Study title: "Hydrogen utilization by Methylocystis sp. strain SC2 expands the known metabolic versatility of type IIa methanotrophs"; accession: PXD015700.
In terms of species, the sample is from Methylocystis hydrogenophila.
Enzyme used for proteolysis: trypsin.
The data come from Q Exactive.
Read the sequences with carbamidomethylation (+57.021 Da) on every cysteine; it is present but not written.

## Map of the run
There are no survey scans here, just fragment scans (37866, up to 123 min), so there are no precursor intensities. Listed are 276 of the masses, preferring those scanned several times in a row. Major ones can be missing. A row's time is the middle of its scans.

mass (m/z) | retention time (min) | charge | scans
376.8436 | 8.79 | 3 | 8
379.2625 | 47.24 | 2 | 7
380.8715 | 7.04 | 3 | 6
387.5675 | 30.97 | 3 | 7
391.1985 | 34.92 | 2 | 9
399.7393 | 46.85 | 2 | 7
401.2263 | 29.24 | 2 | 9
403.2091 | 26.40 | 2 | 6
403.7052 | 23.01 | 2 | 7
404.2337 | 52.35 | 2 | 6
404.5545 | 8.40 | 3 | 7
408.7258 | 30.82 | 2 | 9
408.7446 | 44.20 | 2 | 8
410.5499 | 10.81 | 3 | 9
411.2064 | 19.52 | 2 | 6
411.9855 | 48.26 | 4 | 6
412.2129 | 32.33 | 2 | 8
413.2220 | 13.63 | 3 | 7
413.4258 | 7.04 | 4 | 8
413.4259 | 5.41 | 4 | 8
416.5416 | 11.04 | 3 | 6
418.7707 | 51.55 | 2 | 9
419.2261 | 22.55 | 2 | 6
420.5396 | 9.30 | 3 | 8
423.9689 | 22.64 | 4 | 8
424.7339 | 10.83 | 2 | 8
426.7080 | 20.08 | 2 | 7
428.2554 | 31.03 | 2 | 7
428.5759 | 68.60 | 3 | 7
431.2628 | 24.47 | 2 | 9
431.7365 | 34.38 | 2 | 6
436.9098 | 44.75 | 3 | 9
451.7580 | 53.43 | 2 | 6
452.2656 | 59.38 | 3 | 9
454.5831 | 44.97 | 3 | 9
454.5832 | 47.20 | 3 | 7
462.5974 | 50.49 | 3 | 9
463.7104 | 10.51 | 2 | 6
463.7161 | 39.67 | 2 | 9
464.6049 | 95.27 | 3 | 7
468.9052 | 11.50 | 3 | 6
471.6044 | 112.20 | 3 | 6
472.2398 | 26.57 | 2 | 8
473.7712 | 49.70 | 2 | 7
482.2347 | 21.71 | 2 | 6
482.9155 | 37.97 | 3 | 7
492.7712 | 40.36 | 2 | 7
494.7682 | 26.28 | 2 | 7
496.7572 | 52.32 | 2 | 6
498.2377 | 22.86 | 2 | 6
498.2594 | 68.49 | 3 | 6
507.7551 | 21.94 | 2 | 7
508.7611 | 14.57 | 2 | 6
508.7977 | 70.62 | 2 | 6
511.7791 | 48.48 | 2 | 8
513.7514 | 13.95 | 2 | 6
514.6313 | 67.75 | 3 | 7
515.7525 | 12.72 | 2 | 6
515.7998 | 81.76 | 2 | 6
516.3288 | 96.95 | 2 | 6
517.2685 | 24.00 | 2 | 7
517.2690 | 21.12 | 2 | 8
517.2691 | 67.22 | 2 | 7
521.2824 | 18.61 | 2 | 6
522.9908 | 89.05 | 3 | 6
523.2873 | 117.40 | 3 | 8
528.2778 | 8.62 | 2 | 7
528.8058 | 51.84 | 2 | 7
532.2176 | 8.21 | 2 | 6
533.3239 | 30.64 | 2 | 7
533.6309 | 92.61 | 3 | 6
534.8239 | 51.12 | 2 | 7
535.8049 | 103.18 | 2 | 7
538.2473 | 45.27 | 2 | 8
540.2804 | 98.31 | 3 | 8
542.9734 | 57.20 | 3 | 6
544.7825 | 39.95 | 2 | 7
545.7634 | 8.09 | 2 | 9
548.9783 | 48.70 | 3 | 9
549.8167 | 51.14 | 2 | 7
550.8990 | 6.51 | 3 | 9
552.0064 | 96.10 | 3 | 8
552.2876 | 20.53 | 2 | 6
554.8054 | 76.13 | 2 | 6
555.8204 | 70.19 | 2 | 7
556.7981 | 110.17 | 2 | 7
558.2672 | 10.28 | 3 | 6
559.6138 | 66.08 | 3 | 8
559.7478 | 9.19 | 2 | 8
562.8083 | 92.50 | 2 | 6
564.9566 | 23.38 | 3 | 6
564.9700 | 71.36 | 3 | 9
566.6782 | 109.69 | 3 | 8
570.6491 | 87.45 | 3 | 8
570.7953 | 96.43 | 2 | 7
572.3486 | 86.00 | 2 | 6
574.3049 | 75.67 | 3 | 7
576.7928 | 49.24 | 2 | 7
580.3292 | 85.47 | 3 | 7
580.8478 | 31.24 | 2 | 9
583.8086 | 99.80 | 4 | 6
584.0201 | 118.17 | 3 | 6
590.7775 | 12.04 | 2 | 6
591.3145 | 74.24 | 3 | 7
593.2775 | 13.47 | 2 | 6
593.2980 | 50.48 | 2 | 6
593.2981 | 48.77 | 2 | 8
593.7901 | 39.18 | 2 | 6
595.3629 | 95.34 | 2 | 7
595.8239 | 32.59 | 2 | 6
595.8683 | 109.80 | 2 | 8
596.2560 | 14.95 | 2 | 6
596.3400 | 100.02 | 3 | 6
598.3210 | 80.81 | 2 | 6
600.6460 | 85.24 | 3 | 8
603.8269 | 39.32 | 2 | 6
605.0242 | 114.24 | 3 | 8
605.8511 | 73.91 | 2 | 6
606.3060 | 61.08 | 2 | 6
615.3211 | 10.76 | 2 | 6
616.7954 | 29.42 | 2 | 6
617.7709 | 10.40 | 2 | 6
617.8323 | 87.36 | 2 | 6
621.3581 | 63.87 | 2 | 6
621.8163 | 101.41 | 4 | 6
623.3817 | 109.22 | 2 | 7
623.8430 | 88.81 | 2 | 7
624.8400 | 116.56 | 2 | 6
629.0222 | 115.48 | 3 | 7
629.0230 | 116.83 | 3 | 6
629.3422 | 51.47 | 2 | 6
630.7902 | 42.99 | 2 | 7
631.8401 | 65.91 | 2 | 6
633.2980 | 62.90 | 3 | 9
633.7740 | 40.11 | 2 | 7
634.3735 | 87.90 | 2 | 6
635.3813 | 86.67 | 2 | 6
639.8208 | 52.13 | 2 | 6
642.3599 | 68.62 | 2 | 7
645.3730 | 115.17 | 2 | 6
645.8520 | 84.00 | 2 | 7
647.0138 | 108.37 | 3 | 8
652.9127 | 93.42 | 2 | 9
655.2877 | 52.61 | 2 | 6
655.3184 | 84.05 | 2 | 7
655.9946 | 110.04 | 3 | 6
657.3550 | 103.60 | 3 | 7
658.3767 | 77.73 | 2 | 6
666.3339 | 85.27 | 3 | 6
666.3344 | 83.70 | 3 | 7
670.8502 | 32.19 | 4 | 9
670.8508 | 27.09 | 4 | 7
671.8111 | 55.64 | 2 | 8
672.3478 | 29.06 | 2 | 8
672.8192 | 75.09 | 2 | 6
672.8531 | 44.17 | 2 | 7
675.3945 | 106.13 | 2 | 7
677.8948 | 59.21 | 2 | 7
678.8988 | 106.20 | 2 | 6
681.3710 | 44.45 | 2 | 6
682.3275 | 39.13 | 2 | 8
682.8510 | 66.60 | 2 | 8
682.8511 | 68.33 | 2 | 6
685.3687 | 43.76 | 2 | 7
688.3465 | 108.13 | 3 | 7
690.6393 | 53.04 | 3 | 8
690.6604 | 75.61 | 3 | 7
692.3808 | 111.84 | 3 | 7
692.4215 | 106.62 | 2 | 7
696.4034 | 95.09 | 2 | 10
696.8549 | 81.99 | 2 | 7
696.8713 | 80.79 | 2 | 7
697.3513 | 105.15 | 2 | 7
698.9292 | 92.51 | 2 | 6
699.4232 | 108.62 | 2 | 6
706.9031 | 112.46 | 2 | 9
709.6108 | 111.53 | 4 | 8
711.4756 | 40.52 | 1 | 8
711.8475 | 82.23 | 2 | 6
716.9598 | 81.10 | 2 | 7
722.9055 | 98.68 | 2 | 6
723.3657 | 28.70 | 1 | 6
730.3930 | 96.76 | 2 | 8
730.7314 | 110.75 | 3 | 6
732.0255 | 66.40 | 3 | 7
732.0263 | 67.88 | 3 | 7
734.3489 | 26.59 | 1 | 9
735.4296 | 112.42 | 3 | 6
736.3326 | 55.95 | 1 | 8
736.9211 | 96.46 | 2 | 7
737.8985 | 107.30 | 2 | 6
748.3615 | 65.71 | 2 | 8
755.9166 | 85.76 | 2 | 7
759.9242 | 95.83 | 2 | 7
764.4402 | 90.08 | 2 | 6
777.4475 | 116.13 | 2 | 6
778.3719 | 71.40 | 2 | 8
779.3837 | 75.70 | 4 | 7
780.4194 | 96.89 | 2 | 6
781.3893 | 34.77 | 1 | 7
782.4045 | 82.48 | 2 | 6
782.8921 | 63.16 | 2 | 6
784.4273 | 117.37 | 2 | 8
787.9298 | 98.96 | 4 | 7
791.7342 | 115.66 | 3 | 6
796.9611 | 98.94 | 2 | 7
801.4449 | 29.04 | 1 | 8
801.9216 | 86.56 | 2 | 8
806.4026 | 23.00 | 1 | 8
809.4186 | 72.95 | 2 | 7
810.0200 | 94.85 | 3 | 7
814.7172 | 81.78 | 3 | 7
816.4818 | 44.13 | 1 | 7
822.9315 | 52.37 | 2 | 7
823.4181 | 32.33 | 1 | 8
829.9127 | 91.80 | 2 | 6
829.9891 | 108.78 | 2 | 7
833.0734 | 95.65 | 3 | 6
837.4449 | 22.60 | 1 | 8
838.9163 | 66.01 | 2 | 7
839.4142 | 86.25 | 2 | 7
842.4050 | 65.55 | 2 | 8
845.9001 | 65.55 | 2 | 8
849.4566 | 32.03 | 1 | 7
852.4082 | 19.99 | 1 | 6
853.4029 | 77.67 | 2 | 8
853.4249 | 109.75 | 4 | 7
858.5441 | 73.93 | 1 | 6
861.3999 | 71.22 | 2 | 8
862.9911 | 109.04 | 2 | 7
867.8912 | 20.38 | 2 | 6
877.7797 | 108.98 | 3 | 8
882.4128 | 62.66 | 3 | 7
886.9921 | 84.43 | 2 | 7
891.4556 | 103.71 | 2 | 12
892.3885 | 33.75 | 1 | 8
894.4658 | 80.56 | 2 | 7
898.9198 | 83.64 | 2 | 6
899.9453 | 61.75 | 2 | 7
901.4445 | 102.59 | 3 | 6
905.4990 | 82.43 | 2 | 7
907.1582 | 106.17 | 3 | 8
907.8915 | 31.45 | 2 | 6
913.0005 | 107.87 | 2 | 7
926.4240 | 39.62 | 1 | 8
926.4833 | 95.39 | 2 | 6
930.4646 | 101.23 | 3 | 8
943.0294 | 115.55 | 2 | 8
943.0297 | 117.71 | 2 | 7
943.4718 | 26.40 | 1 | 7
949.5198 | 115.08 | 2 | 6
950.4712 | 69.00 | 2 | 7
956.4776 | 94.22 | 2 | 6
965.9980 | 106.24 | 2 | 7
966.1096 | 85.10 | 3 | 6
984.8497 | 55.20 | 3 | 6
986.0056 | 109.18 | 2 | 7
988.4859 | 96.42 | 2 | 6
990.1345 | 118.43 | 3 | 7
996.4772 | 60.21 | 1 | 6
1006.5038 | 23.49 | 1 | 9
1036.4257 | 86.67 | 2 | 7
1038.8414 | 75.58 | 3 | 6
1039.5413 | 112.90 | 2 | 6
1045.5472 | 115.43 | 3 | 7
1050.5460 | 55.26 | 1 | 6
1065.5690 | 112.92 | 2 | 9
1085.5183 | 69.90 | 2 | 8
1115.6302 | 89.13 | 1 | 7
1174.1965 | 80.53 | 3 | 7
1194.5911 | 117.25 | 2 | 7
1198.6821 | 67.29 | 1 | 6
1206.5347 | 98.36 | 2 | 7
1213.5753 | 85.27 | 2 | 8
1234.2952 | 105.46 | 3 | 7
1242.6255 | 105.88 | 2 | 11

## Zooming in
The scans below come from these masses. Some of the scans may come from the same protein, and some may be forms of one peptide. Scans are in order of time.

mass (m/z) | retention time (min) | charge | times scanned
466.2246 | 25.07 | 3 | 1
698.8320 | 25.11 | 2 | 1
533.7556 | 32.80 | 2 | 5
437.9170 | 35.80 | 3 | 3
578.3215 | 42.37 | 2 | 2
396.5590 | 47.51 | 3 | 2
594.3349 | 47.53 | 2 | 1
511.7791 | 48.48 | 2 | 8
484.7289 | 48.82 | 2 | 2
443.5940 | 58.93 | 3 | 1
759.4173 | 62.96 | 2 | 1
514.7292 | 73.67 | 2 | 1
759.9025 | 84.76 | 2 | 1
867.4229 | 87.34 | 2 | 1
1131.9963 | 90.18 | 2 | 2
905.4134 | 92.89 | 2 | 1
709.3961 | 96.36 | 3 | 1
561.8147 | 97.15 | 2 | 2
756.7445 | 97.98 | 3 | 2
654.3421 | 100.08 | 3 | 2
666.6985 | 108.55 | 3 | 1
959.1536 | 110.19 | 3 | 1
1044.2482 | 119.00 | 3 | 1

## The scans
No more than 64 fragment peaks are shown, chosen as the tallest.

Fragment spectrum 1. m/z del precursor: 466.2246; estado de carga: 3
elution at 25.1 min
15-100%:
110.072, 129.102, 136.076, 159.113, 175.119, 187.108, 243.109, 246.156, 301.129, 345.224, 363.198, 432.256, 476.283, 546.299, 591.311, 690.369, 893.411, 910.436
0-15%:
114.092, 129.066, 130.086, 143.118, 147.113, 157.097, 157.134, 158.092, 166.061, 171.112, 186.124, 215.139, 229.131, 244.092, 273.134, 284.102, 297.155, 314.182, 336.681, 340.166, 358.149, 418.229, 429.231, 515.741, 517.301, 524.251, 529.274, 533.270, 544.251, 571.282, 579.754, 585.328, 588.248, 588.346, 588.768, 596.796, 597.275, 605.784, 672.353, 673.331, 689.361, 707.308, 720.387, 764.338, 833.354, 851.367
Best hit: SVYHGYGSNSVAR
Estimated confidence: 0.99
From: Uncharacterized protein (F7D13_05865, A0ABX6ENW4, Methylocystis rosea)
Peak labels: 159.11: a2; 246.16: y2; 110.07: immonium H; 432.26: y4; 301.13: internal YH; 175.12: y1; 345.22: y3; 910.44: y9; 136.08: immonium Y; 546.30: y5; 893.41: y9-NH3; 187.11: b2; 273.13: internal YH-CO; 515.74: y10-NH3 2+; 358.15: internal YHG; 597.28: y11-NH3 2+; 529.27: y5-NH3; 524.25: y10 2+; 673.33: y7-NH3; 544.25: b5; 764.34: b7; 833.35: b8-H2O; 229.13: y2-NH3; 605.78: y11 2+; 143.12: internal VA-CO; 851.37: b8; 171.11: internal VA; 707.31: b6; 158.09: y1-NH3

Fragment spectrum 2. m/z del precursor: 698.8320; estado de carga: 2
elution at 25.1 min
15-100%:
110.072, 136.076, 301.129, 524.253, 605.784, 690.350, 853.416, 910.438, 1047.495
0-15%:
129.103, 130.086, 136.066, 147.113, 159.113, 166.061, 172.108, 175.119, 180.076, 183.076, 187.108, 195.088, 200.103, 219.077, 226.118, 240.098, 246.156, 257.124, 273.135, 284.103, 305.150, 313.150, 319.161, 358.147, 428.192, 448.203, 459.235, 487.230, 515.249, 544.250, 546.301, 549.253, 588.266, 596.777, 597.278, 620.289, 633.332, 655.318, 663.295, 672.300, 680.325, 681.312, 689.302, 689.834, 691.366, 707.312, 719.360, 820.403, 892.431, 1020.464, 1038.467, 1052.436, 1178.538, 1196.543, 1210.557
Same neutral mass as scan 1, at another charge and at about the same time. Recurring here: scan 1's b5, b6, y1, y2, y5, y9, y10 2+ and y11 2+.
Best hit: SVYHGYGSNSVAR
Estimated confidence: 0.99
From: Uncharacterized protein (F7D13_05865, A0ABX6ENW4, Methylocystis rosea)
Peak labels: 910.44: y9; 524.25: y10 2+; 110.07: immonium H; 605.78: y11 2+; 690.35: y7; 1047.50: y10; 136.08: immonium Y; 853.42: y8; 301.13: internal YH; 159.11: a2; 487.23: b4; 459.24: a4; 187.11: b2; 175.12: y1; 1210.56: y11; 273.14: internal YH-CO; 544.25: b5; 689.83: parent-H2O 2+; 195.09: internal HG; 707.31: b6; 633.33: y6; 515.25: y10-H2O 2+; 655.32: y12 2+; 246.16: y2; 689.30: b6-H2O; 546.30: y5; 597.28: y11-H2O 2+ isotope; 596.78: y11-H2O 2+; 1052.44: b10; 892.43: y9-H2O

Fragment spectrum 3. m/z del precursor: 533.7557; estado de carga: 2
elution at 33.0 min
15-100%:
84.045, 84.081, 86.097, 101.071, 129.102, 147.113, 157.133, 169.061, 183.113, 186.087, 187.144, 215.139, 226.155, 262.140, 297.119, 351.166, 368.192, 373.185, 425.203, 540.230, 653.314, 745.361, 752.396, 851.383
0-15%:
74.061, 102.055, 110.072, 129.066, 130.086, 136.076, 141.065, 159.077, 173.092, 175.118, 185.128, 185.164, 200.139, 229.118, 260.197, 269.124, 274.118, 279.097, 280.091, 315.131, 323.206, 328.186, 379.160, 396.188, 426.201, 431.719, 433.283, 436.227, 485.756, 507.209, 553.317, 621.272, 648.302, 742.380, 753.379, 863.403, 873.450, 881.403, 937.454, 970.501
Best hit: EGQVLDYDK
Estimated confidence: 0.99
From: DNA-directed RNA polymerase subunit alpha (rpoA, A0ABX6EL25, Methylocystis rosea)
Peak labels: 297.12: b3-H2O; 653.31: y5; 540.23: y4; 86.10: immonium L/I; 425.20: y3; 101.07: immonium Q; 147.11: y1; 129.10: y1-H2O; 262.14: y2; 186.09: internal GQ; 84.05: immonium E-H2O; 169.06: b2-H2O; 84.08: immonium K-NH3; 315.13: b3; 396.19: b4-H2O; 102.06: a1; 130.09: y1-NH3; 136.08: immonium Y; 431.72: y7-H2O 2+; 159.08: a2; 229.12: internal LD; 507.21: internal LDYD; 279.10: internal DY; 328.19: internal VLD; 937.45: y8

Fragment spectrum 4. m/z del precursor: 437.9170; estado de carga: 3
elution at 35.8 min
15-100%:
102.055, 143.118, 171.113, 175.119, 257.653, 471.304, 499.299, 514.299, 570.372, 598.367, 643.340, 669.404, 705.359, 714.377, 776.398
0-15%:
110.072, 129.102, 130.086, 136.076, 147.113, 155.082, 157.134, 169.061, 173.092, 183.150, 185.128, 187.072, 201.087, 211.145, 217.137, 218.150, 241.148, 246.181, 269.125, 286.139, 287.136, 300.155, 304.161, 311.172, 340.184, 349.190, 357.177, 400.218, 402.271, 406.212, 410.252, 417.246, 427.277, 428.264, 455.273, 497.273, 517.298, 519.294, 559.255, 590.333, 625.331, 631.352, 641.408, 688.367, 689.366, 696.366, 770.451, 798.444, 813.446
Best hit: RVATAVAEPLER
Estimated confidence: 0.99
From: DNA-directed RNA polymerase subunit alpha (rpoA, A0ABX6EL25, Methylocystis rosea)
Peak labels: 514.30: y4; 499.30: b5; 598.37: b6; 714.38: y6; 257.65: y4 2+; 143.12: internal VA-CO; 669.40: b7; 175.12: y1; 102.06: immonium E; 171.11: internal VA; 570.37: a6; 643.34: y5; 471.30: a5; 201.09: internal AE; 641.41: a7; 417.25: y3; 173.09: internal AT; 798.44: b8; 497.27: y4-NH3; 304.16: y2; 428.26: b4; 625.33: y5-H2O; 410.25: b4-H2O; 770.45: a8; 183.15: internal PL-CO; 211.15: internal PL; 340.18: internal EPL; 287.14: y2-NH3; 696.37: y6-H2O; 241.15: b5-H2O 2+; 813.45: y7; 300.16: internal VAE; 155.08: internal AT-H2O; 400.22: y3-NH3

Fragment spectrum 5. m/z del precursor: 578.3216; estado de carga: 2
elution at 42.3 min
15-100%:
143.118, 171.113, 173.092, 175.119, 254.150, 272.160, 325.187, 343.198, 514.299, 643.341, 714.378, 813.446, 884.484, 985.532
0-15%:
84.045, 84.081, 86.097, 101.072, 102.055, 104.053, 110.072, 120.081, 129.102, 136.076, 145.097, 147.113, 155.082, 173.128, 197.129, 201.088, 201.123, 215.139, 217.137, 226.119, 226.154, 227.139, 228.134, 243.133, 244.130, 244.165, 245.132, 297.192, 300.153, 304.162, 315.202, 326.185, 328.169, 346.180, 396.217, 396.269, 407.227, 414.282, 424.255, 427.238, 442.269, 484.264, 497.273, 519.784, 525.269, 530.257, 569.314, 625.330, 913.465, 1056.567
Against scan 4, the neutral mass is about 156.10 Da lighter. Shared peaks include that scan's y1, y2, y4, y5, y6 and y7. Shifted by that mass: that scan's b4 to 272.16 (b3 here), b5 to 343.20 (b4 here), b6 to 442.27 (b5 here).
Best hit: VATAVAEPLER
Estimated confidence: 0.99
From: DNA-directed RNA polymerase subunit alpha (rpoA, A0ABX6EL25, Methylocystis rosea)
Peak labels: 714.38: y6; 813.45: y7; 514.30: y4; 171.11: b2; 325.19: b4-H2O; 643.34: y5; 143.12: a2; 884.48: y8; 173.09: internal AT; 272.16: b3; 985.53: y9; 254.15: b3-H2O; 343.20: b4; 175.12: y1; 145.10: internal AT-CO; 86.10: immonium L/I; 519.78: y10-H2O 2+; 226.12: internal ATA-H2O; 215.14: internal LE-CO; 484.26: y9-H2O 2+; 84.05: immonium E-H2O; 1056.57: y10; 102.06: immonium E; 155.08: internal AT-H2O; 315.20: a4; 497.27: y4-NH3; 424.26: b5-H2O; 244.13: internal ATA; 304.16: y2; 407.23: y7 2+; 569.31: parent-H2O 2+; 442.27: b5; 625.33: y5-H2O; 300.15: internal VAE; 243.13: internal LE; 201.09: internal AE; 244.17: a3

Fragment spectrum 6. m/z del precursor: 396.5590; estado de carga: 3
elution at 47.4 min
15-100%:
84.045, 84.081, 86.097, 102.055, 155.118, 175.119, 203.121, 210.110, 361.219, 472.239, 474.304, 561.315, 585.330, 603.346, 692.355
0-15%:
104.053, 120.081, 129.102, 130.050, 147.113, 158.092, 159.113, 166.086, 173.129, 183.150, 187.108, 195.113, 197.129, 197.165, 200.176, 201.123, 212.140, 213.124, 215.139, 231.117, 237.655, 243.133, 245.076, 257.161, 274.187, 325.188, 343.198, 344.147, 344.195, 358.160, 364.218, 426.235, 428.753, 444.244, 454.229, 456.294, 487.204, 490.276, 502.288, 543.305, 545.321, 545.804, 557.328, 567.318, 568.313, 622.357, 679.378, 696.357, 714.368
Best hit: KVDELELSVR
Estimated confidence: 0.99
From: DNA-directed RNA polymerase subunit alpha (rpoA, A0ABX6EL25, Methylocystis rosea)
Peak labels: 86.10: immonium L/I; 361.22: y3; 474.30: y4; 102.06: immonium E; 585.33: b5; 84.08: immonium K-NH3; 175.12: y1; 472.24: b4; 84.05: immonium E-H2O; 603.35: y5; 714.37: b6; 274.19: y2; 557.33: a5; 444.24: a4; 159.11: internal SV-CO; 454.23: b4-H2O; 344.20: y3-NH3; 158.09: y1-NH3; 567.32: b5-H2O; 343.20: b3; 257.16: y2-NH3; 187.11: internal SV; 358.16: internal DEL; 245.08: internal DE; 237.66: y4 2+; 215.14: internal EL-CO; 243.13: internal EL; 200.18: a2; 456.29: y4-H2O; 344.15: internal VDE; 696.36: b6-H2O; 173.13: internal LS-CO; 487.20: internal DELE; 201.12: internal LS; 325.19: b3-H2O

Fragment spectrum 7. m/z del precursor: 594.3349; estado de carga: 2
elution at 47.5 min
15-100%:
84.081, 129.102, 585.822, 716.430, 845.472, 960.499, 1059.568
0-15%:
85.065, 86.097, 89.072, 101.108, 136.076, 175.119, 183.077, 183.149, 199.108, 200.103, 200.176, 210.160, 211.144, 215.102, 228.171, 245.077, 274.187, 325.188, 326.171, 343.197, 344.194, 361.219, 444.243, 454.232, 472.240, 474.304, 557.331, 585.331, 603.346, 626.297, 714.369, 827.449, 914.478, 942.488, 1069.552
The same neutral mass as scan 6, at another charge and at about the same time. Shared peaks include scan 6's b3, b4, b6, y1, y2, y3, y4 and y5.
Best hit: KVDELELSVR
Estimated confidence: 0.99
From: DNA-directed RNA polymerase subunit alpha (rpoA, A0ABX6EL25, Methylocystis rosea)
Peak labels: 960.50: y8; 84.08: immonium K-NH3; 1059.57: y9; 845.47: y7; 716.43: y6; 585.82: parent-NH3 2+; 603.35: y5; 175.12: y1; 474.30: y4; 228.17: b2; 101.11: a1; 343.20: b3; 361.22: y3; 211.14: b2-NH3; 210.16: b2-H2O; 86.10: immonium L/I; 200.18: a2; 827.45: b7; 444.24: a4; 326.17: b3-NH3; 274.19: y2; 472.24: b4; 942.49: y8-H2O; 454.23: b4-H2O; 714.37: b6; 914.48: b8; 215.10: internal VD; 344.19: y3-NH3; 245.08: internal DE; 325.19: b3-H2O

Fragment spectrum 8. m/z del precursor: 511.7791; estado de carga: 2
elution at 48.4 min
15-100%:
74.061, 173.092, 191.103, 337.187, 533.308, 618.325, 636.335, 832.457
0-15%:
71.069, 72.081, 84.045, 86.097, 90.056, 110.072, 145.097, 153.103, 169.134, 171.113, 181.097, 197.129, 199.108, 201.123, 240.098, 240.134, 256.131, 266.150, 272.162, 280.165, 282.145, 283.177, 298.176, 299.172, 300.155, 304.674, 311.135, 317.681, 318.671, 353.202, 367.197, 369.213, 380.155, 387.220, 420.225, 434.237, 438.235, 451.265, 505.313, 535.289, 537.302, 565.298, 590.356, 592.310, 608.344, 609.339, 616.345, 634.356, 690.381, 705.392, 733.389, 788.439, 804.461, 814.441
Best hit: TPTPPAAPVTA
Estimated confidence: 0.98
From: Histone (EHO51_08480, A0A3G8M6L1, Methylocystis rosea)
Peak labels: 191.10: y2; 636.34: b7; 74.06: a1; 832.46: b9; 337.19: internal PPAA; 533.31: internal PPAAPV; 618.33: b7-H2O; 173.09: y2-H2O; 169.13: internal PV-CO; 367.20: internal TPPA; 199.11: b2; 90.06: y1; 197.13: internal PV; 369.21: y4-H2O; 298.18: internal PVT; 565.30: b6; 804.46: a9; 171.11: a2; 535.29: internal PTPPAA; 280.17: internal PVT-H2O; 608.34: y7-H2O; 387.22: y4; 266.15: internal PPA; 705.39: y8-H2O; 733.39: b8; 814.44: b9-H2O; 300.16: b3; 181.10: b2-H2O; 434.24: internal PPAAP; 272.16: a3; 537.30: a6; 201.12: internal VT; 72.08: immonium V; 240.13: internal PAA; 282.15: b3-H2O

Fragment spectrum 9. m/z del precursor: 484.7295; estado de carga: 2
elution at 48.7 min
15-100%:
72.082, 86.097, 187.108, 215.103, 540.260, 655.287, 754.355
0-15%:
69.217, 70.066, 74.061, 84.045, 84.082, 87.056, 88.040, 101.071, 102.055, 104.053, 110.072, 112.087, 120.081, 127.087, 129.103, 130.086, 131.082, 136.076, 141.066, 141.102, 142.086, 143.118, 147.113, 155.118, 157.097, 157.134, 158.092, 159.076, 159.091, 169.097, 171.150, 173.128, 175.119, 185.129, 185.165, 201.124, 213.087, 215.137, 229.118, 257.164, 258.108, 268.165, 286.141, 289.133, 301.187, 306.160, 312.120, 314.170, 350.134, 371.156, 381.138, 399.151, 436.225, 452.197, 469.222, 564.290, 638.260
Best hit: DVVDAYMR
Estimated confidence: 0.99
From: GDP-6-deoxy-D-lyxo-4-hexulose reductase (LMG27198_03790, A0A9W6LQF7, Methylocystis echinoides)
Peak labels: 187.11: a2; 754.36: y6; 215.10: b2; 72.08: immonium V; 655.29: y5; 540.26: y4; 175.12: y1; 136.08: immonium Y; 469.22: y3; 289.13: y2-NH3; 306.16: y2; 286.14: internal VDA; 88.04: a1; 158.09: y1-NH3; 104.05: immonium M; 350.13: internal DAY; 452.20: y3-NH3; 314.17: b3; 112.09: immonium R-NH3; 638.26: y5-NH3

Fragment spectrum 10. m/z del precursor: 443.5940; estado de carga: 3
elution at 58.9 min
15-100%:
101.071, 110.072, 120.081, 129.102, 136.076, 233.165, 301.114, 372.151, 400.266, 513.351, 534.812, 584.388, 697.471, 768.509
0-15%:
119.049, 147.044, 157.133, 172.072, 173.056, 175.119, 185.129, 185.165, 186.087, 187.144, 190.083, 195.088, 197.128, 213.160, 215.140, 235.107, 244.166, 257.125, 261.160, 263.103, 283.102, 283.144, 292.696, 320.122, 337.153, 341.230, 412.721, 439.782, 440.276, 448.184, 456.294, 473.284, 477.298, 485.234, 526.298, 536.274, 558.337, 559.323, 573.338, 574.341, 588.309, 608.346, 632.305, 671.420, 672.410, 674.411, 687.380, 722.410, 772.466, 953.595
Best hit: LFDGQALAIRPK
Estimated confidence: 0.99
From: Uncharacterized protein (F7D13_05865, A0ABX6ENW4, Methylocystis rosea)
Peak labels: 120.08: immonium F; 584.39: y5; 233.17: a2; 697.47: y6; 768.51: y7; 513.35: y4; 301.11: internal DGQ; 534.81: y10 2+; 372.15: internal DGQA; 400.27: y3; 101.07: immonium Q; 129.10: y1-H2O; 608.35: y11 2+; 244.17: y2; 263.10: internal FD; 261.16: b2; 186.09: internal GQ; 477.30: y9 2+; 157.13: internal AL-CO; 632.31: b6; 257.13: internal GQA; 173.06: internal DG; 440.28: y8-NH3 2+; 341.23: internal AIR; 185.13: internal AL; 953.60: y9; 526.30: y10-NH3 2+; 235.11: internal FD-CO; 292.70: y5 2+; 320.12: internal FDG; 448.18: internal FDGQ

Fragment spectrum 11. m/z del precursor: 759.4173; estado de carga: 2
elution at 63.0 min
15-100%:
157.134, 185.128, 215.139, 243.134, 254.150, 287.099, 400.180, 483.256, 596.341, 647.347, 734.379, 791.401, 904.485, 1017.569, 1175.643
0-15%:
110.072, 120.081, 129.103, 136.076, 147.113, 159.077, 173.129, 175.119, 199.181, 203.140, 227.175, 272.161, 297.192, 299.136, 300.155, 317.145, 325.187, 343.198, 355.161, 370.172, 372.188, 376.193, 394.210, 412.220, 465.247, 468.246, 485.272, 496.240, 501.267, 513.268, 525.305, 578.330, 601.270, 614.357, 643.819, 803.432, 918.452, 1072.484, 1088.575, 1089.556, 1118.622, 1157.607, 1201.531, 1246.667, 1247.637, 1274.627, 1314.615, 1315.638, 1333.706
Best hit: ALSAGTIIGSGTISNR
Estimated confidence: 0.99
From: Fumarylacetoacetate hydrolase family protein (F7D13_12880, A0ABX6EJ88, Methylocystis rosea)
Peak labels: 791.40: y8; 904.49: y9; 1017.57: y10; 1175.64: y12; 483.26: b6-H2O; 596.34: b7-H2O; 157.13: a2; 215.14: internal TI; 185.13: b2; 254.15: b3-H2O; 734.38: y7; 647.35: y6; 1333.71: y14; 1118.62: y11; 325.19: b4-H2O; 272.16: b3; 175.12: y1; 376.19: y3; 501.27: b6; 227.18: internal II; 159.08: internal SA; 614.36: b7; 1246.67: y13; 199.18: internal II-CO; 317.15: internal SAGT; 343.20: b4

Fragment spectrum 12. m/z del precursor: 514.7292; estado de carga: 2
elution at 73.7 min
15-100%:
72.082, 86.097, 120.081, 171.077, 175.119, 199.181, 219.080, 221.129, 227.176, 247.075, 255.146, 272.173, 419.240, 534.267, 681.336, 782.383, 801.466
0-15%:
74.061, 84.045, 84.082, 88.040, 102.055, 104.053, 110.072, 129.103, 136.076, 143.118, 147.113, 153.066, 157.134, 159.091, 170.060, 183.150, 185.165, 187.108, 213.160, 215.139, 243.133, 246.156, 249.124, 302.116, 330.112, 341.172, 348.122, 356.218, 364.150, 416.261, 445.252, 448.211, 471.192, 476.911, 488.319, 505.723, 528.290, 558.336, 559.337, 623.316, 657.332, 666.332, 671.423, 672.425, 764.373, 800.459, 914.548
Best hit: DMTFDFPR
Estimated confidence: 0.99
From: Fumarylacetoacetate hydrolase family protein (F7D13_12880, A0ABX6EJ88, Methylocystis rosea)
Peak labels: 219.08: a2; 782.38: y6; 419.24: y3; 681.34: y5; 534.27: y4; 247.08: b2; 120.08: immonium F; 221.13: internal TF-CO; 175.12: y1; 272.17: y2; 255.15: y2-NH3; 104.05: immonium M; 74.06: immonium T; 88.04: a1; 330.11: b3-H2O; 348.12: b3; 364.15: internal TFD; 249.12: internal TF; 341.17: y5 2+; 764.37: y6-H2O; 448.21: y7-H2O 2+; 505.72: parent-H2O 2+
Likely also present: ILELLAQAR, charge 2, m/z 513.82; its peaks: 227.18: b2; 246.16: y2; 356.22: b3; 445.25: y4; 558.34: y5; 671.42: y6; 800.46: y7

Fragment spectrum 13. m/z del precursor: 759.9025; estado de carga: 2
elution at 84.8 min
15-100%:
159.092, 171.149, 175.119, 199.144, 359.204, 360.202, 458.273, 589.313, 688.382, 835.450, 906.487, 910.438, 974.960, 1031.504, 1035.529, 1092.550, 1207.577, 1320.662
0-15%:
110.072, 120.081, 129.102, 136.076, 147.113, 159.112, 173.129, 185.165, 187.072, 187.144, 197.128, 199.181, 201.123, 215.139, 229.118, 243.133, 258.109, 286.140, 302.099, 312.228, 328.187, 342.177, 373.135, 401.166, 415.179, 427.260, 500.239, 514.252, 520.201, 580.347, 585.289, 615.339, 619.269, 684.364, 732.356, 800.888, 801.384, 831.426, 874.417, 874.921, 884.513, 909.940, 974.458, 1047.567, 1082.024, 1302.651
Best hit: VVLDGEAFVMVPSR
Estimated confidence: 0.99
From: MaoC family dehydratase (F7D13_09280, A0ABX6EJL9, Methylocystis rosea)
Peak labels: 171.15: a2; 199.14: b2; 359.20: y3; 1207.58: y11; 1320.66: y12; 906.49: y8; 835.45: y7; 1092.55: y10; 688.38: y6; 589.31: y5; 458.27: y4; 175.12: y1; 1035.53: y9; 120.08: immonium F; 258.11: internal GEA; 373.14: internal DGEA; 286.14: internal LDG; 229.12: internal LD; 342.18: y3-NH3; 302.10: internal DGE; 312.23: b3; 201.12: internal LD-CO; 187.07: internal GE; 415.18: internal LDGE; 831.43: b8; 328.19: internal VLD; 427.26: b4; 1302.65: y12-H2O; 197.13: internal VP

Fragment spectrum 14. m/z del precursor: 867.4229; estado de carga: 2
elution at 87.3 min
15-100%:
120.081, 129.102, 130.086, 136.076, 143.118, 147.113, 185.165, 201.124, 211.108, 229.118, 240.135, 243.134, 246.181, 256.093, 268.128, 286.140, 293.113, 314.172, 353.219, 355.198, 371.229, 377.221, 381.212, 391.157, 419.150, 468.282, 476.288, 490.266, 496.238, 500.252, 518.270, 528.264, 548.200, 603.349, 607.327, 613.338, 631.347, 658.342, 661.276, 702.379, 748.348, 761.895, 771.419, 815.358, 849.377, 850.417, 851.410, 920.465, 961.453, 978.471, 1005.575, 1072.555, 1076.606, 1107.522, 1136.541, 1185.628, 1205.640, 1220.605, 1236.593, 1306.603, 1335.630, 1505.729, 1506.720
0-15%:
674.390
Best hit: EVGLDLEQGADMVMVK
Estimated confidence: 0.99
From: Delta-aminolevulinic acid dehydratase (hemB, A0ABX6ELS1, Methylocystis rosea)
Peak labels: 850.42: y8; 286.14: b3; 201.12: a2; 1107.52: y10; 1335.63: y12; 978.47: y9; 961.45: y9-NH3; 496.24: b5-H2O; 147.11: y1; 377.22: y3; 229.12: b2; 1220.61: y11; 129.10: y1-H2O; 476.29: y4; 1506.72: y14 isotope; 211.11: b2-H2O; 1505.73: y14; 607.33: y5; 246.18: y2; 130.09: y1-NH3; 381.21: b4-H2O; 268.13: b3-H2O

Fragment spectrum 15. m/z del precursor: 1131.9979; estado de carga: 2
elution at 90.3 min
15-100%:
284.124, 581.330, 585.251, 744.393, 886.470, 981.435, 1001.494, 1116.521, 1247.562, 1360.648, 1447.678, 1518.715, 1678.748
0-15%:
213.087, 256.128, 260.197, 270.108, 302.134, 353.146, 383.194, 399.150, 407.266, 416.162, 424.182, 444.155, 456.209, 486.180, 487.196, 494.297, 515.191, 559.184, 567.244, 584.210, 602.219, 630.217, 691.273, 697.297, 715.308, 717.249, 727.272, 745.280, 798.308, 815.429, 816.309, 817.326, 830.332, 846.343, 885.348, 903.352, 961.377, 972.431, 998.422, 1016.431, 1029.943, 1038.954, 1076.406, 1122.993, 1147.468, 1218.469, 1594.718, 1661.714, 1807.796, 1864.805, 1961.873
Best hit: VSDPGECASLMDDAAYSSFLK
Estimated confidence: 0.99
From: Glycine cleavage system H protein (gcvH, A0ABX6EIE2, Methylocystis rosea)
Peak labels: 981.44: y18 2+; 1247.56: y11; 1447.68: y13; 1678.75: y15; 1116.52: y10; 1360.65: y12; 1518.72: y14; 284.12: b3-H2O; 581.33: y5; 585.25: b6; 744.39: y6; 886.47: y8; 1001.49: y9; 815.43: y7; 444.16: internal PGEC; 515.19: internal PGECA; 745.28: b7; 494.30: y4; 972.43: y18-H2O 2+; 1864.81: y17; 260.20: y2; 1807.80: y16; 407.27: y3; 399.15: internal DPGE; 903.35: b9; 1961.87: y18; 1016.43: b10; 998.42: b10-H2O; 567.24: b6-H2O; 456.21: b5; 1038.95: y19 2+; 1147.47: b11; 270.11: internal DPG; 302.13: b3; 1122.99: parent-H2O 2+; 885.35: b9-H2O; 798.31: b8-H2O; 1029.94: y19-H2O 2+; 727.27: b7-H2O; 1661.71: y15-NH3; 213.09: internal DP

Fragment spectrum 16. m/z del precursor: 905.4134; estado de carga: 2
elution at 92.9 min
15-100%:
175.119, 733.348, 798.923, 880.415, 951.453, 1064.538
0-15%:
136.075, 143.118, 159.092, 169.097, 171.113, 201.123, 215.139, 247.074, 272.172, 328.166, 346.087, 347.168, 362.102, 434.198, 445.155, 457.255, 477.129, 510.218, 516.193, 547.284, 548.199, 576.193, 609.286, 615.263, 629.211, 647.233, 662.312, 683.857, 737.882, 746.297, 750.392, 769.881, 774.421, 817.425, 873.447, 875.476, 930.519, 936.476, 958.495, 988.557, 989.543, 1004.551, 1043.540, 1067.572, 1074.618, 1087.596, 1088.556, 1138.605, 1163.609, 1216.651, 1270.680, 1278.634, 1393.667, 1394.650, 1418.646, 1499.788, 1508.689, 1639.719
Best hit: AVMDDDVIAFADLSGDR
Estimated confidence: 0.90
From: MaoC family dehydratase (F7D13_09280, A0ABX6EJL9, Methylocystis rosea)
Peak labels: 951.45: y9; 1064.54: y10; 880.42: y8; 175.12: y1; 733.35: y7; 171.11: b2; 547.28: y5; 477.13: internal MDDD; 143.12: a2; 647.23: b6; 1508.69: y14; 1163.61: y11; 662.31: y6; 1278.63: y12; 362.10: internal MDD; 1639.72: y15; 445.16: internal DDDV; 434.20: y4; 1393.67: y13; 346.09: internal DDD; 746.30: b7; 247.07: internal MD; 347.17: y3; 201.12: internal LS

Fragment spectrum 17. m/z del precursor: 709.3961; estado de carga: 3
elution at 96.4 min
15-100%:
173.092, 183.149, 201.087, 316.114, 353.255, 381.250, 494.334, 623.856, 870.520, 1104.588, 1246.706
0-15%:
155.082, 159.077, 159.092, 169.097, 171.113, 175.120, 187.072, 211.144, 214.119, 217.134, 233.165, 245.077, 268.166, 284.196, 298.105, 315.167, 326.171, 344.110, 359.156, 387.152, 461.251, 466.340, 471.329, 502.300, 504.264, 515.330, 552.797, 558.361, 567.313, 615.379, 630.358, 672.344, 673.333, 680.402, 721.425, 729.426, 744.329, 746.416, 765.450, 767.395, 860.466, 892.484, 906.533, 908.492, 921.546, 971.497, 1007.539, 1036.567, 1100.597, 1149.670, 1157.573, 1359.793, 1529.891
Best hit: AEDAPIGLIPIDSLYSPVKK
Estimated confidence: 0.99
From: DNA-directed RNA polymerase subunit alpha (rpoA, A0ABX6EL25, Methylocystis rosea)
Peak labels: 1246.71: y11; 316.11: b3; 381.25: internal PIGL; 201.09: b2; 173.09: a2; 623.86: y11 2+; 183.15: internal PI-CO; 494.33: internal PIGLI; 870.52: y16 2+; 268.17: internal PIG; 1036.57: y9; 211.14: internal PI; 721.43: y6; 1359.79: y12; 387.15: b4; 471.33: y4; 1529.89: y14; 558.36: y5; 359.16: a4; 680.40: y12 2+; 284.20: internal IGL; 921.55: y8; 245.08: internal ED; 326.17: internal PID; 765.45: y14 2+; 187.07: internal DA; 298.11: b3-H2O; 159.08: internal DA-CO; 169.10: internal AP; 767.40: b8; 171.11: internal IG
Likely also present: SQEHVYPPVSLYVDGILGR, charge 3, m/z 710.37; its peaks: 175.12: y1; 515.33: y5; 630.36: y6; 729.43: y7; 744.33: b6; 892.48: y8

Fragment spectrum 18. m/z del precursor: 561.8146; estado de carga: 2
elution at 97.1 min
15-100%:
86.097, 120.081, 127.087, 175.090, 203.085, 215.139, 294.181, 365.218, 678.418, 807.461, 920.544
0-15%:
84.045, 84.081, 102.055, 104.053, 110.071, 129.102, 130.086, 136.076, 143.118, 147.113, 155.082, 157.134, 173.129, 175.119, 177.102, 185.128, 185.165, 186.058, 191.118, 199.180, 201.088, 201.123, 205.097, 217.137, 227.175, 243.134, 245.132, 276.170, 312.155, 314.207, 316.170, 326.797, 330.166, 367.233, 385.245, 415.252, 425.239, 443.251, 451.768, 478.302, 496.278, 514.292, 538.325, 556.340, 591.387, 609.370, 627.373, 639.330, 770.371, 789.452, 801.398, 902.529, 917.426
Best hit: AMLESLLAFK
Estimated confidence: 0.99
From: Delta-aminolevulinic acid dehydratase (hemB, A0ABX6ELS1, Methylocystis rosea)
Peak labels: 175.09: a2; 86.10: immonium L/I; 203.09: b2; 920.54: y8; 807.46: y7; 678.42: y6; 120.08: immonium F; 365.22: y3; 294.18: y2; 215.14: internal LE-CO; 243.13: internal LE; 147.11: y1; 217.14: internal ML-CO; 478.30: y4; 104.05: immonium M; 129.10: y1-H2O; 789.45: y7-H2O; 316.17: b3; 330.17: internal LES; 84.08: immonium K-NH3; 591.39: y5; 443.25: internal LESL; 314.21: internal SLL; 245.13: internal ML; 312.16: internal LES-H2O; 385.25: internal SLLA; 102.06: immonium E; 157.13: internal LA-CO; 451.77: y8-H2O 2+; 84.05: immonium E-H2O; 130.09: y1-NH3; 199.18: internal LL-CO; 201.12: internal SL; 185.13: internal LA; 902.53: y8-H2O; 173.13: internal SL-CO; 227.18: internal LL; 276.17: y2-H2O

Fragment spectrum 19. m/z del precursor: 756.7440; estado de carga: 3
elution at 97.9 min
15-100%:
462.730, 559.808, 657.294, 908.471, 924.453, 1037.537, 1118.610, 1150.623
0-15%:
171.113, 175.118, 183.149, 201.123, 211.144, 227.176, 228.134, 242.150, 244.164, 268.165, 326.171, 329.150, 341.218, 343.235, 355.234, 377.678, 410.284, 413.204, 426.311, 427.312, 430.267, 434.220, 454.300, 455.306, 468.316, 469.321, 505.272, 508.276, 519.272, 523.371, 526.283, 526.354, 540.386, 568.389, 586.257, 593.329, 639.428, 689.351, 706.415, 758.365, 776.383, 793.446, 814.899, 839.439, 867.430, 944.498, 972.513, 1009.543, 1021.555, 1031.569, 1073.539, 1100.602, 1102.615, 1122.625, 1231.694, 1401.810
Best hit: NRAEDAPIGLIPIDSLYSPVK
Estimated confidence: 0.99
From: DNA-directed RNA polymerase subunit alpha (rpoA, A0ABX6EL25, Methylocystis rosea)
Peak labels: 1118.61: y10; 924.45: b9; 1037.54: b10; 1150.62: b11; 462.73: b9 2+; 559.81: y10 2+; 657.29: b6; 908.47: y8; 1122.63: a11; 183.15: internal PI-CO; 377.68: b7 2+; 1009.54: a10; 586.26: b5; 430.27: y4; 793.45: y7; 519.27: b10 2+; 211.14: internal PI; 593.33: y5; 343.24: y3; 326.17: internal PID; 1021.56: y9; 867.43: b8; 1231.69: y11; 201.12: internal SL; 268.17: internal PIG; 434.22: b8 2+; 413.20: internal PIDS; 1100.60: y10-H2O; 706.42: y6; 689.35: internal PIDSLY; 839.44: a8; 171.11: internal IG; 227.18: internal LI; 1401.81: y13; 329.15: b6 2+

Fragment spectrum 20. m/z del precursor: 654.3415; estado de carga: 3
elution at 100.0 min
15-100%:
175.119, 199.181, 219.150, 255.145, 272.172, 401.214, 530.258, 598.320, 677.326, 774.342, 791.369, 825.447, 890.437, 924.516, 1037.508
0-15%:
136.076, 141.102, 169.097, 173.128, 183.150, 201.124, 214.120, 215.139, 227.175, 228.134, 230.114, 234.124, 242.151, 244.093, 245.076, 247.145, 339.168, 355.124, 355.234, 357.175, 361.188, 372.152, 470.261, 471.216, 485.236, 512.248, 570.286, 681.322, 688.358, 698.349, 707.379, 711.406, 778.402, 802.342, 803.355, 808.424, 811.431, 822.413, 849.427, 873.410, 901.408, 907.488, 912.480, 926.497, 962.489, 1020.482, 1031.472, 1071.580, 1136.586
Best hit: ILQDQLNVFVNFEEPR
Estimated confidence: 0.99
From: DNA-directed RNA polymerase subunit alpha (rpoA, A0ABX6EL25, Methylocystis rosea)
Peak labels: 791.37: y6; 890.44: y7; 272.17: y2; 1037.51: y8; 677.33: y5; 530.26: y4; 924.52: b8; 825.45: b7; 199.18: a2; 401.21: y3; 774.34: y6-NH3; 598.32: b5; 175.12: y1; 219.15: internal VF-CO; 255.15: y2-NH3; 711.41: b6; 873.41: y7-NH3; 808.42: b7-NH3; 485.24: internal LQDQ; 244.09: internal QD; 227.18: b2; 907.49: b8-NH3; 214.12: internal NV; 361.19: internal NVF; 228.13: internal LN; 1020.48: y8-NH3; 247.15: internal VF; 372.15: internal QDQ; 470.26: b4; 355.23: b3; 242.15: internal LQ; 339.17: y5 2+; 357.18: internal LQD; 1071.58: b9; 512.25: y4-H2O; 471.22: internal DQLN

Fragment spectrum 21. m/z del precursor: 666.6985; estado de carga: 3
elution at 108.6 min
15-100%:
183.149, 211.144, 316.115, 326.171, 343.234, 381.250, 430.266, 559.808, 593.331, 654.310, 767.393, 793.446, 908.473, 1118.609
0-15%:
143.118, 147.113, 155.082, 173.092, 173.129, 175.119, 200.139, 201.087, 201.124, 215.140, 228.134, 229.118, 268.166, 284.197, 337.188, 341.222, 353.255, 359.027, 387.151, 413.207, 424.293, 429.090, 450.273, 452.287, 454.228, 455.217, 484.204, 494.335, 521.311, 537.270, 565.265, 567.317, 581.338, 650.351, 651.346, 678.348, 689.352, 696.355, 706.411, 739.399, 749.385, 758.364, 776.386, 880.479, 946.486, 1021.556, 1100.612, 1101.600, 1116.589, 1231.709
Against scan 17, this peptide measures about 128.09 Da lighter. Shared peaks include scan 17's b2, b3, b4 and b8. Moved by the same mass: scan 17's y4 to 343.23 (y3 here), y5 to 430.27 (y4 here), y6 to 593.33 (y5 here), y8 to 793.45 (y7 here), y9 to 908.47 (y8 here).
Best hit: AEDAPIGLIPIDSLYSPVK
Estimated confidence: 0.99
From: DNA-directed RNA polymerase subunit alpha (rpoA, A0ABX6EL25, Methylocystis rosea)
Peak labels: 1118.61: y10; 908.47: y8; 183.15: internal PI-CO; 559.81: y10 2+; 767.39: b8; 430.27: y4; 793.45: y7; 343.23: y3; 654.31: b7; 326.17: internal PID; 381.25: internal PIGL; 593.33: y5; 211.14: internal PI; 316.12: b3; 268.17: internal PIG; 1021.56: y9; 173.09: a2; 880.48: b9; 201.09: b2; 494.34: internal PIGLI; 387.15: b4; 706.41: y6; 147.11: y1; 749.39: b8-H2O; 739.40: a8; 201.12: internal SL; 284.20: internal IGL; 173.13: internal SL-CO; 229.12: internal ID; 689.35: internal PIDSLY; 484.20: b5

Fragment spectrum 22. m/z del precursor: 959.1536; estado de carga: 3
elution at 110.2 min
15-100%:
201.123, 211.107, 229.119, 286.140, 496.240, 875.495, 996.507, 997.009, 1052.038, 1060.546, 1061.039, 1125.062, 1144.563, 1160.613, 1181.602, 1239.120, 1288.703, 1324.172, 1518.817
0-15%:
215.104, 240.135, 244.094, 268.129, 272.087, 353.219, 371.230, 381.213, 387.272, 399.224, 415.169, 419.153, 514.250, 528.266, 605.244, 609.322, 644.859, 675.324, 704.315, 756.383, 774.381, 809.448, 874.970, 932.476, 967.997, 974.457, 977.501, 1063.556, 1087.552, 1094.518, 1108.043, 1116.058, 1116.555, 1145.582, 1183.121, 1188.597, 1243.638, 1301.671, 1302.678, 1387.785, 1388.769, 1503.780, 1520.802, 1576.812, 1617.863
Compared with scan 14, this peptide measures about 1141.61 Da heavier. Recurring here: that scan's b2 and b3. Shifted by that mass: scan 14's y1 to 1288.70 (y11 here), y2 to 1387.79 (y12 here), y3 to 1518.82 (y13 here), y4 to 1617.86 (y14 here).
Best hit: EVGLDLEQGADMVMVKPGMPYLDIVR
Estimated confidence: 0.99
From: Delta-aminolevulinic acid dehydratase (hemB, A0ABX6ELS1, Methylocystis rosea)
Peak labels: 1160.61: y10; 286.14: b3; 201.12: a2; 1239.12: y22 2+; 997.01: y18 2+ isotope; 1125.06: y20 2+; 496.24: b5-H2O; 1061.04: y19 2+ isotope; 1288.70: y11; 875.50: y7; 996.51: y18 2+; 1181.60: y21 2+; 1324.17: y24 2+; 1060.55: y19 2+; 229.12: b2; 1052.04: y19-NH3 2+; 1518.82: y13; 211.11: b2-H2O; 1387.79: y12; 1116.56: y20-NH3 2+; 268.13: b3-H2O; 371.23: a4; 644.86: y11 2+; 387.27: y3; 932.48: y16 2+; 1063.56: y9; 1617.86: y14; 514.25: b5; 381.21: b4-H2O; 399.22: b4; 1116.06: y20-H2O 2+; 968.00: y17 2+; 609.32: b6-H2O; 874.97: y15 2+; 244.09: internal GAD; 809.45: y14 2+; 756.38: b7

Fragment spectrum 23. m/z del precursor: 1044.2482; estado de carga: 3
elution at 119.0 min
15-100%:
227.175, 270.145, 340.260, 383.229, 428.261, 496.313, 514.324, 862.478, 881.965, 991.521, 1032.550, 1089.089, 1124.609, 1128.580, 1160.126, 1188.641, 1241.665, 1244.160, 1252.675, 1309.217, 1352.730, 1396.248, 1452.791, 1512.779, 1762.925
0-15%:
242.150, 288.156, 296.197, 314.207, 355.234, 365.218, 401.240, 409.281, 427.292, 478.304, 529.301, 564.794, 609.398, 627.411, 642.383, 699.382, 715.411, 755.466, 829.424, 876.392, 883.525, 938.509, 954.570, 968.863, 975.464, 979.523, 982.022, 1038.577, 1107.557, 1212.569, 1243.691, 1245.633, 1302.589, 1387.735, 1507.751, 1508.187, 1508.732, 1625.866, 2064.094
Best hit: ILLSSLQGAAITSIHIDGVLHEFSSIPGVR
Estimated confidence: 0.99
From: DNA-directed RNA polymerase subunit alpha (rpoA, A0ABX6EL25, Methylocystis rosea)
Peak labels: 1188.64: y23 2+; 227.18: b2; 1244.16: y24-NH3 2+; 1252.68: y24 2+; 1124.61: y21 2+; 1032.55: y19 2+; 1396.25: y27 2+; 428.26: y4; 1089.09: y20 2+; 1309.22: y25 2+; 496.31: b5-H2O; 1352.73: y26 2+; 1512.78: y14; 1762.93: y16; 881.97: y16 2+; 1160.13: y22 2+; 1452.79: y28 2+; 1128.58: y10; 1241.67: y11; 862.48: y8; 991.52: y9; 340.26: b3; 514.32: b5; 270.15: internal LSS-H2O; 982.02: y18 2+; 1625.87: y15; 401.24: internal LLSS; 409.28: b4-H2O; 427.29: b4; 609.40: b6-H2O; 1387.74: y27-NH3 2+; 715.41: y7; 314.21: internal LLS; 296.20: internal LLS-H2O; 627.41: b6; 938.51: y17 2+; 699.38: y13 2+; 755.47: b7; 2064.09: y19; 968.86: y28 3+; 1038.58: parent-NH3 3+; 288.16: internal LSS; 242.15: internal LQ; 883.53: b9; 564.79: y10 2+; 954.57: b10

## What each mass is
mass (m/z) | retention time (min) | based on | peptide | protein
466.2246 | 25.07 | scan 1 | SVYHGYGSNSVAR | Uncharacterized protein (A0ABX6ENW4)
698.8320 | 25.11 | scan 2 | SVYHGYGSNSVAR | Uncharacterized protein (A0ABX6ENW4)
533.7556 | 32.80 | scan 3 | EGQVLDYDK | rpoA
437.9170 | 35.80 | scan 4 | RVATAVAEPLER | rpoA
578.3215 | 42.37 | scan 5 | VATAVAEPLER | rpoA
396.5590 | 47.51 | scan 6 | KVDELELSVR | rpoA
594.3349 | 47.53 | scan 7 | KVDELELSVR | rpoA
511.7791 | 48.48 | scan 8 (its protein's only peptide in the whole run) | TPTPPAAPVTA | Histone (A0A3G8M6L1) (rests on one peptide)
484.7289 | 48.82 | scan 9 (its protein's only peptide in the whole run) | DVVDAYMR | GDP-6-deoxy-D-lyxo-4-hexulose reductase (A0A9W6LQF7) (rests on one peptide)
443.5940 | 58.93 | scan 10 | LFDGQALAIRPK | Uncharacterized protein (A0ABX6ENW4)
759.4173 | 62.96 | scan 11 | ALSAGTIIGSGTISNR | Fumarylacetoacetate hydrolase family protein (A0ABX6EJ88)
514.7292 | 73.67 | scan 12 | DMTFDFPR | Fumarylacetoacetate hydrolase family protein (A0ABX6EJ88)
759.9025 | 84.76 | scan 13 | VVLDGEAFVMVPSR | MaoC family dehydratase (A0ABX6EJL9)
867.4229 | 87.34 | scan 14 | EVGLDLEQGADMVMVK | hemB
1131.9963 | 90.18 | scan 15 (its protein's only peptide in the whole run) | VSDPGECASLMDDAAYSSFLK | gcvH (rests on one peptide)
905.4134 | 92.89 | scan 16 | AVMDDDVIAFADLSGDR | MaoC family dehydratase (A0ABX6EJL9)
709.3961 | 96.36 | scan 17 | AEDAPIGLIPIDSLYSPVKK | rpoA
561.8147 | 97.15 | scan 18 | AMLESLLAFK | hemB
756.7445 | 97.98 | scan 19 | NRAEDAPIGLIPIDSLYSPVK | rpoA
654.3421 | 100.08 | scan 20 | ILQDQLNVFVNFEEPR | rpoA
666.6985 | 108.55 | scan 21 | AEDAPIGLIPIDSLYSPVK | rpoA
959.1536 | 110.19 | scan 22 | EVGLDLEQGADMVMVKPGMPYLDIVR | hemB
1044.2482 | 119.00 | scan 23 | ILLSSLQGAAITSIHIDGVLHEFSSIPGVR | rpoA

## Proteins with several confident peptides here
- Scans 1, 2 and 10: 2 peptides of Uncharacterized protein (F7D13_05865, A0ABX6ENW4, Methylocystis rosea). These scans cover residues 104-128 of its 297 residues.
- Scans 3, 4, 5, 6, 7, 17, 19, 20, 21 and 23: 9 peptides of DNA-directed RNA polymerase subunit alpha (rpoA, A0ABX6EL25, Methylocystis rosea). These scans cover residues 26-37, 50-79, 161-182, 192-200, 223-238 and 258-267 of its 339 residues.
- Scans 11 and 12: 2 peptides of Fumarylacetoacetate hydrolase family protein (F7D13_12880, A0ABX6EJ88, Methylocystis rosea). These scans cover residues 235-242 and 252-267 of its 339 residues.
- Scans 13 and 16: 2 peptides of MaoC family dehydratase (F7D13_09280, A0ABX6EJL9, Methylocystis rosea). These scans cover residues 24-40 and 129-142 of its 161 residues.
- Scans 14, 18 and 22: 3 peptides of Delta-aminolevulinic acid dehydratase (hemB, A0ABX6ELS1, Methylocystis rosea). These scans cover residues 248-273 and 309-318 of its 341 residues.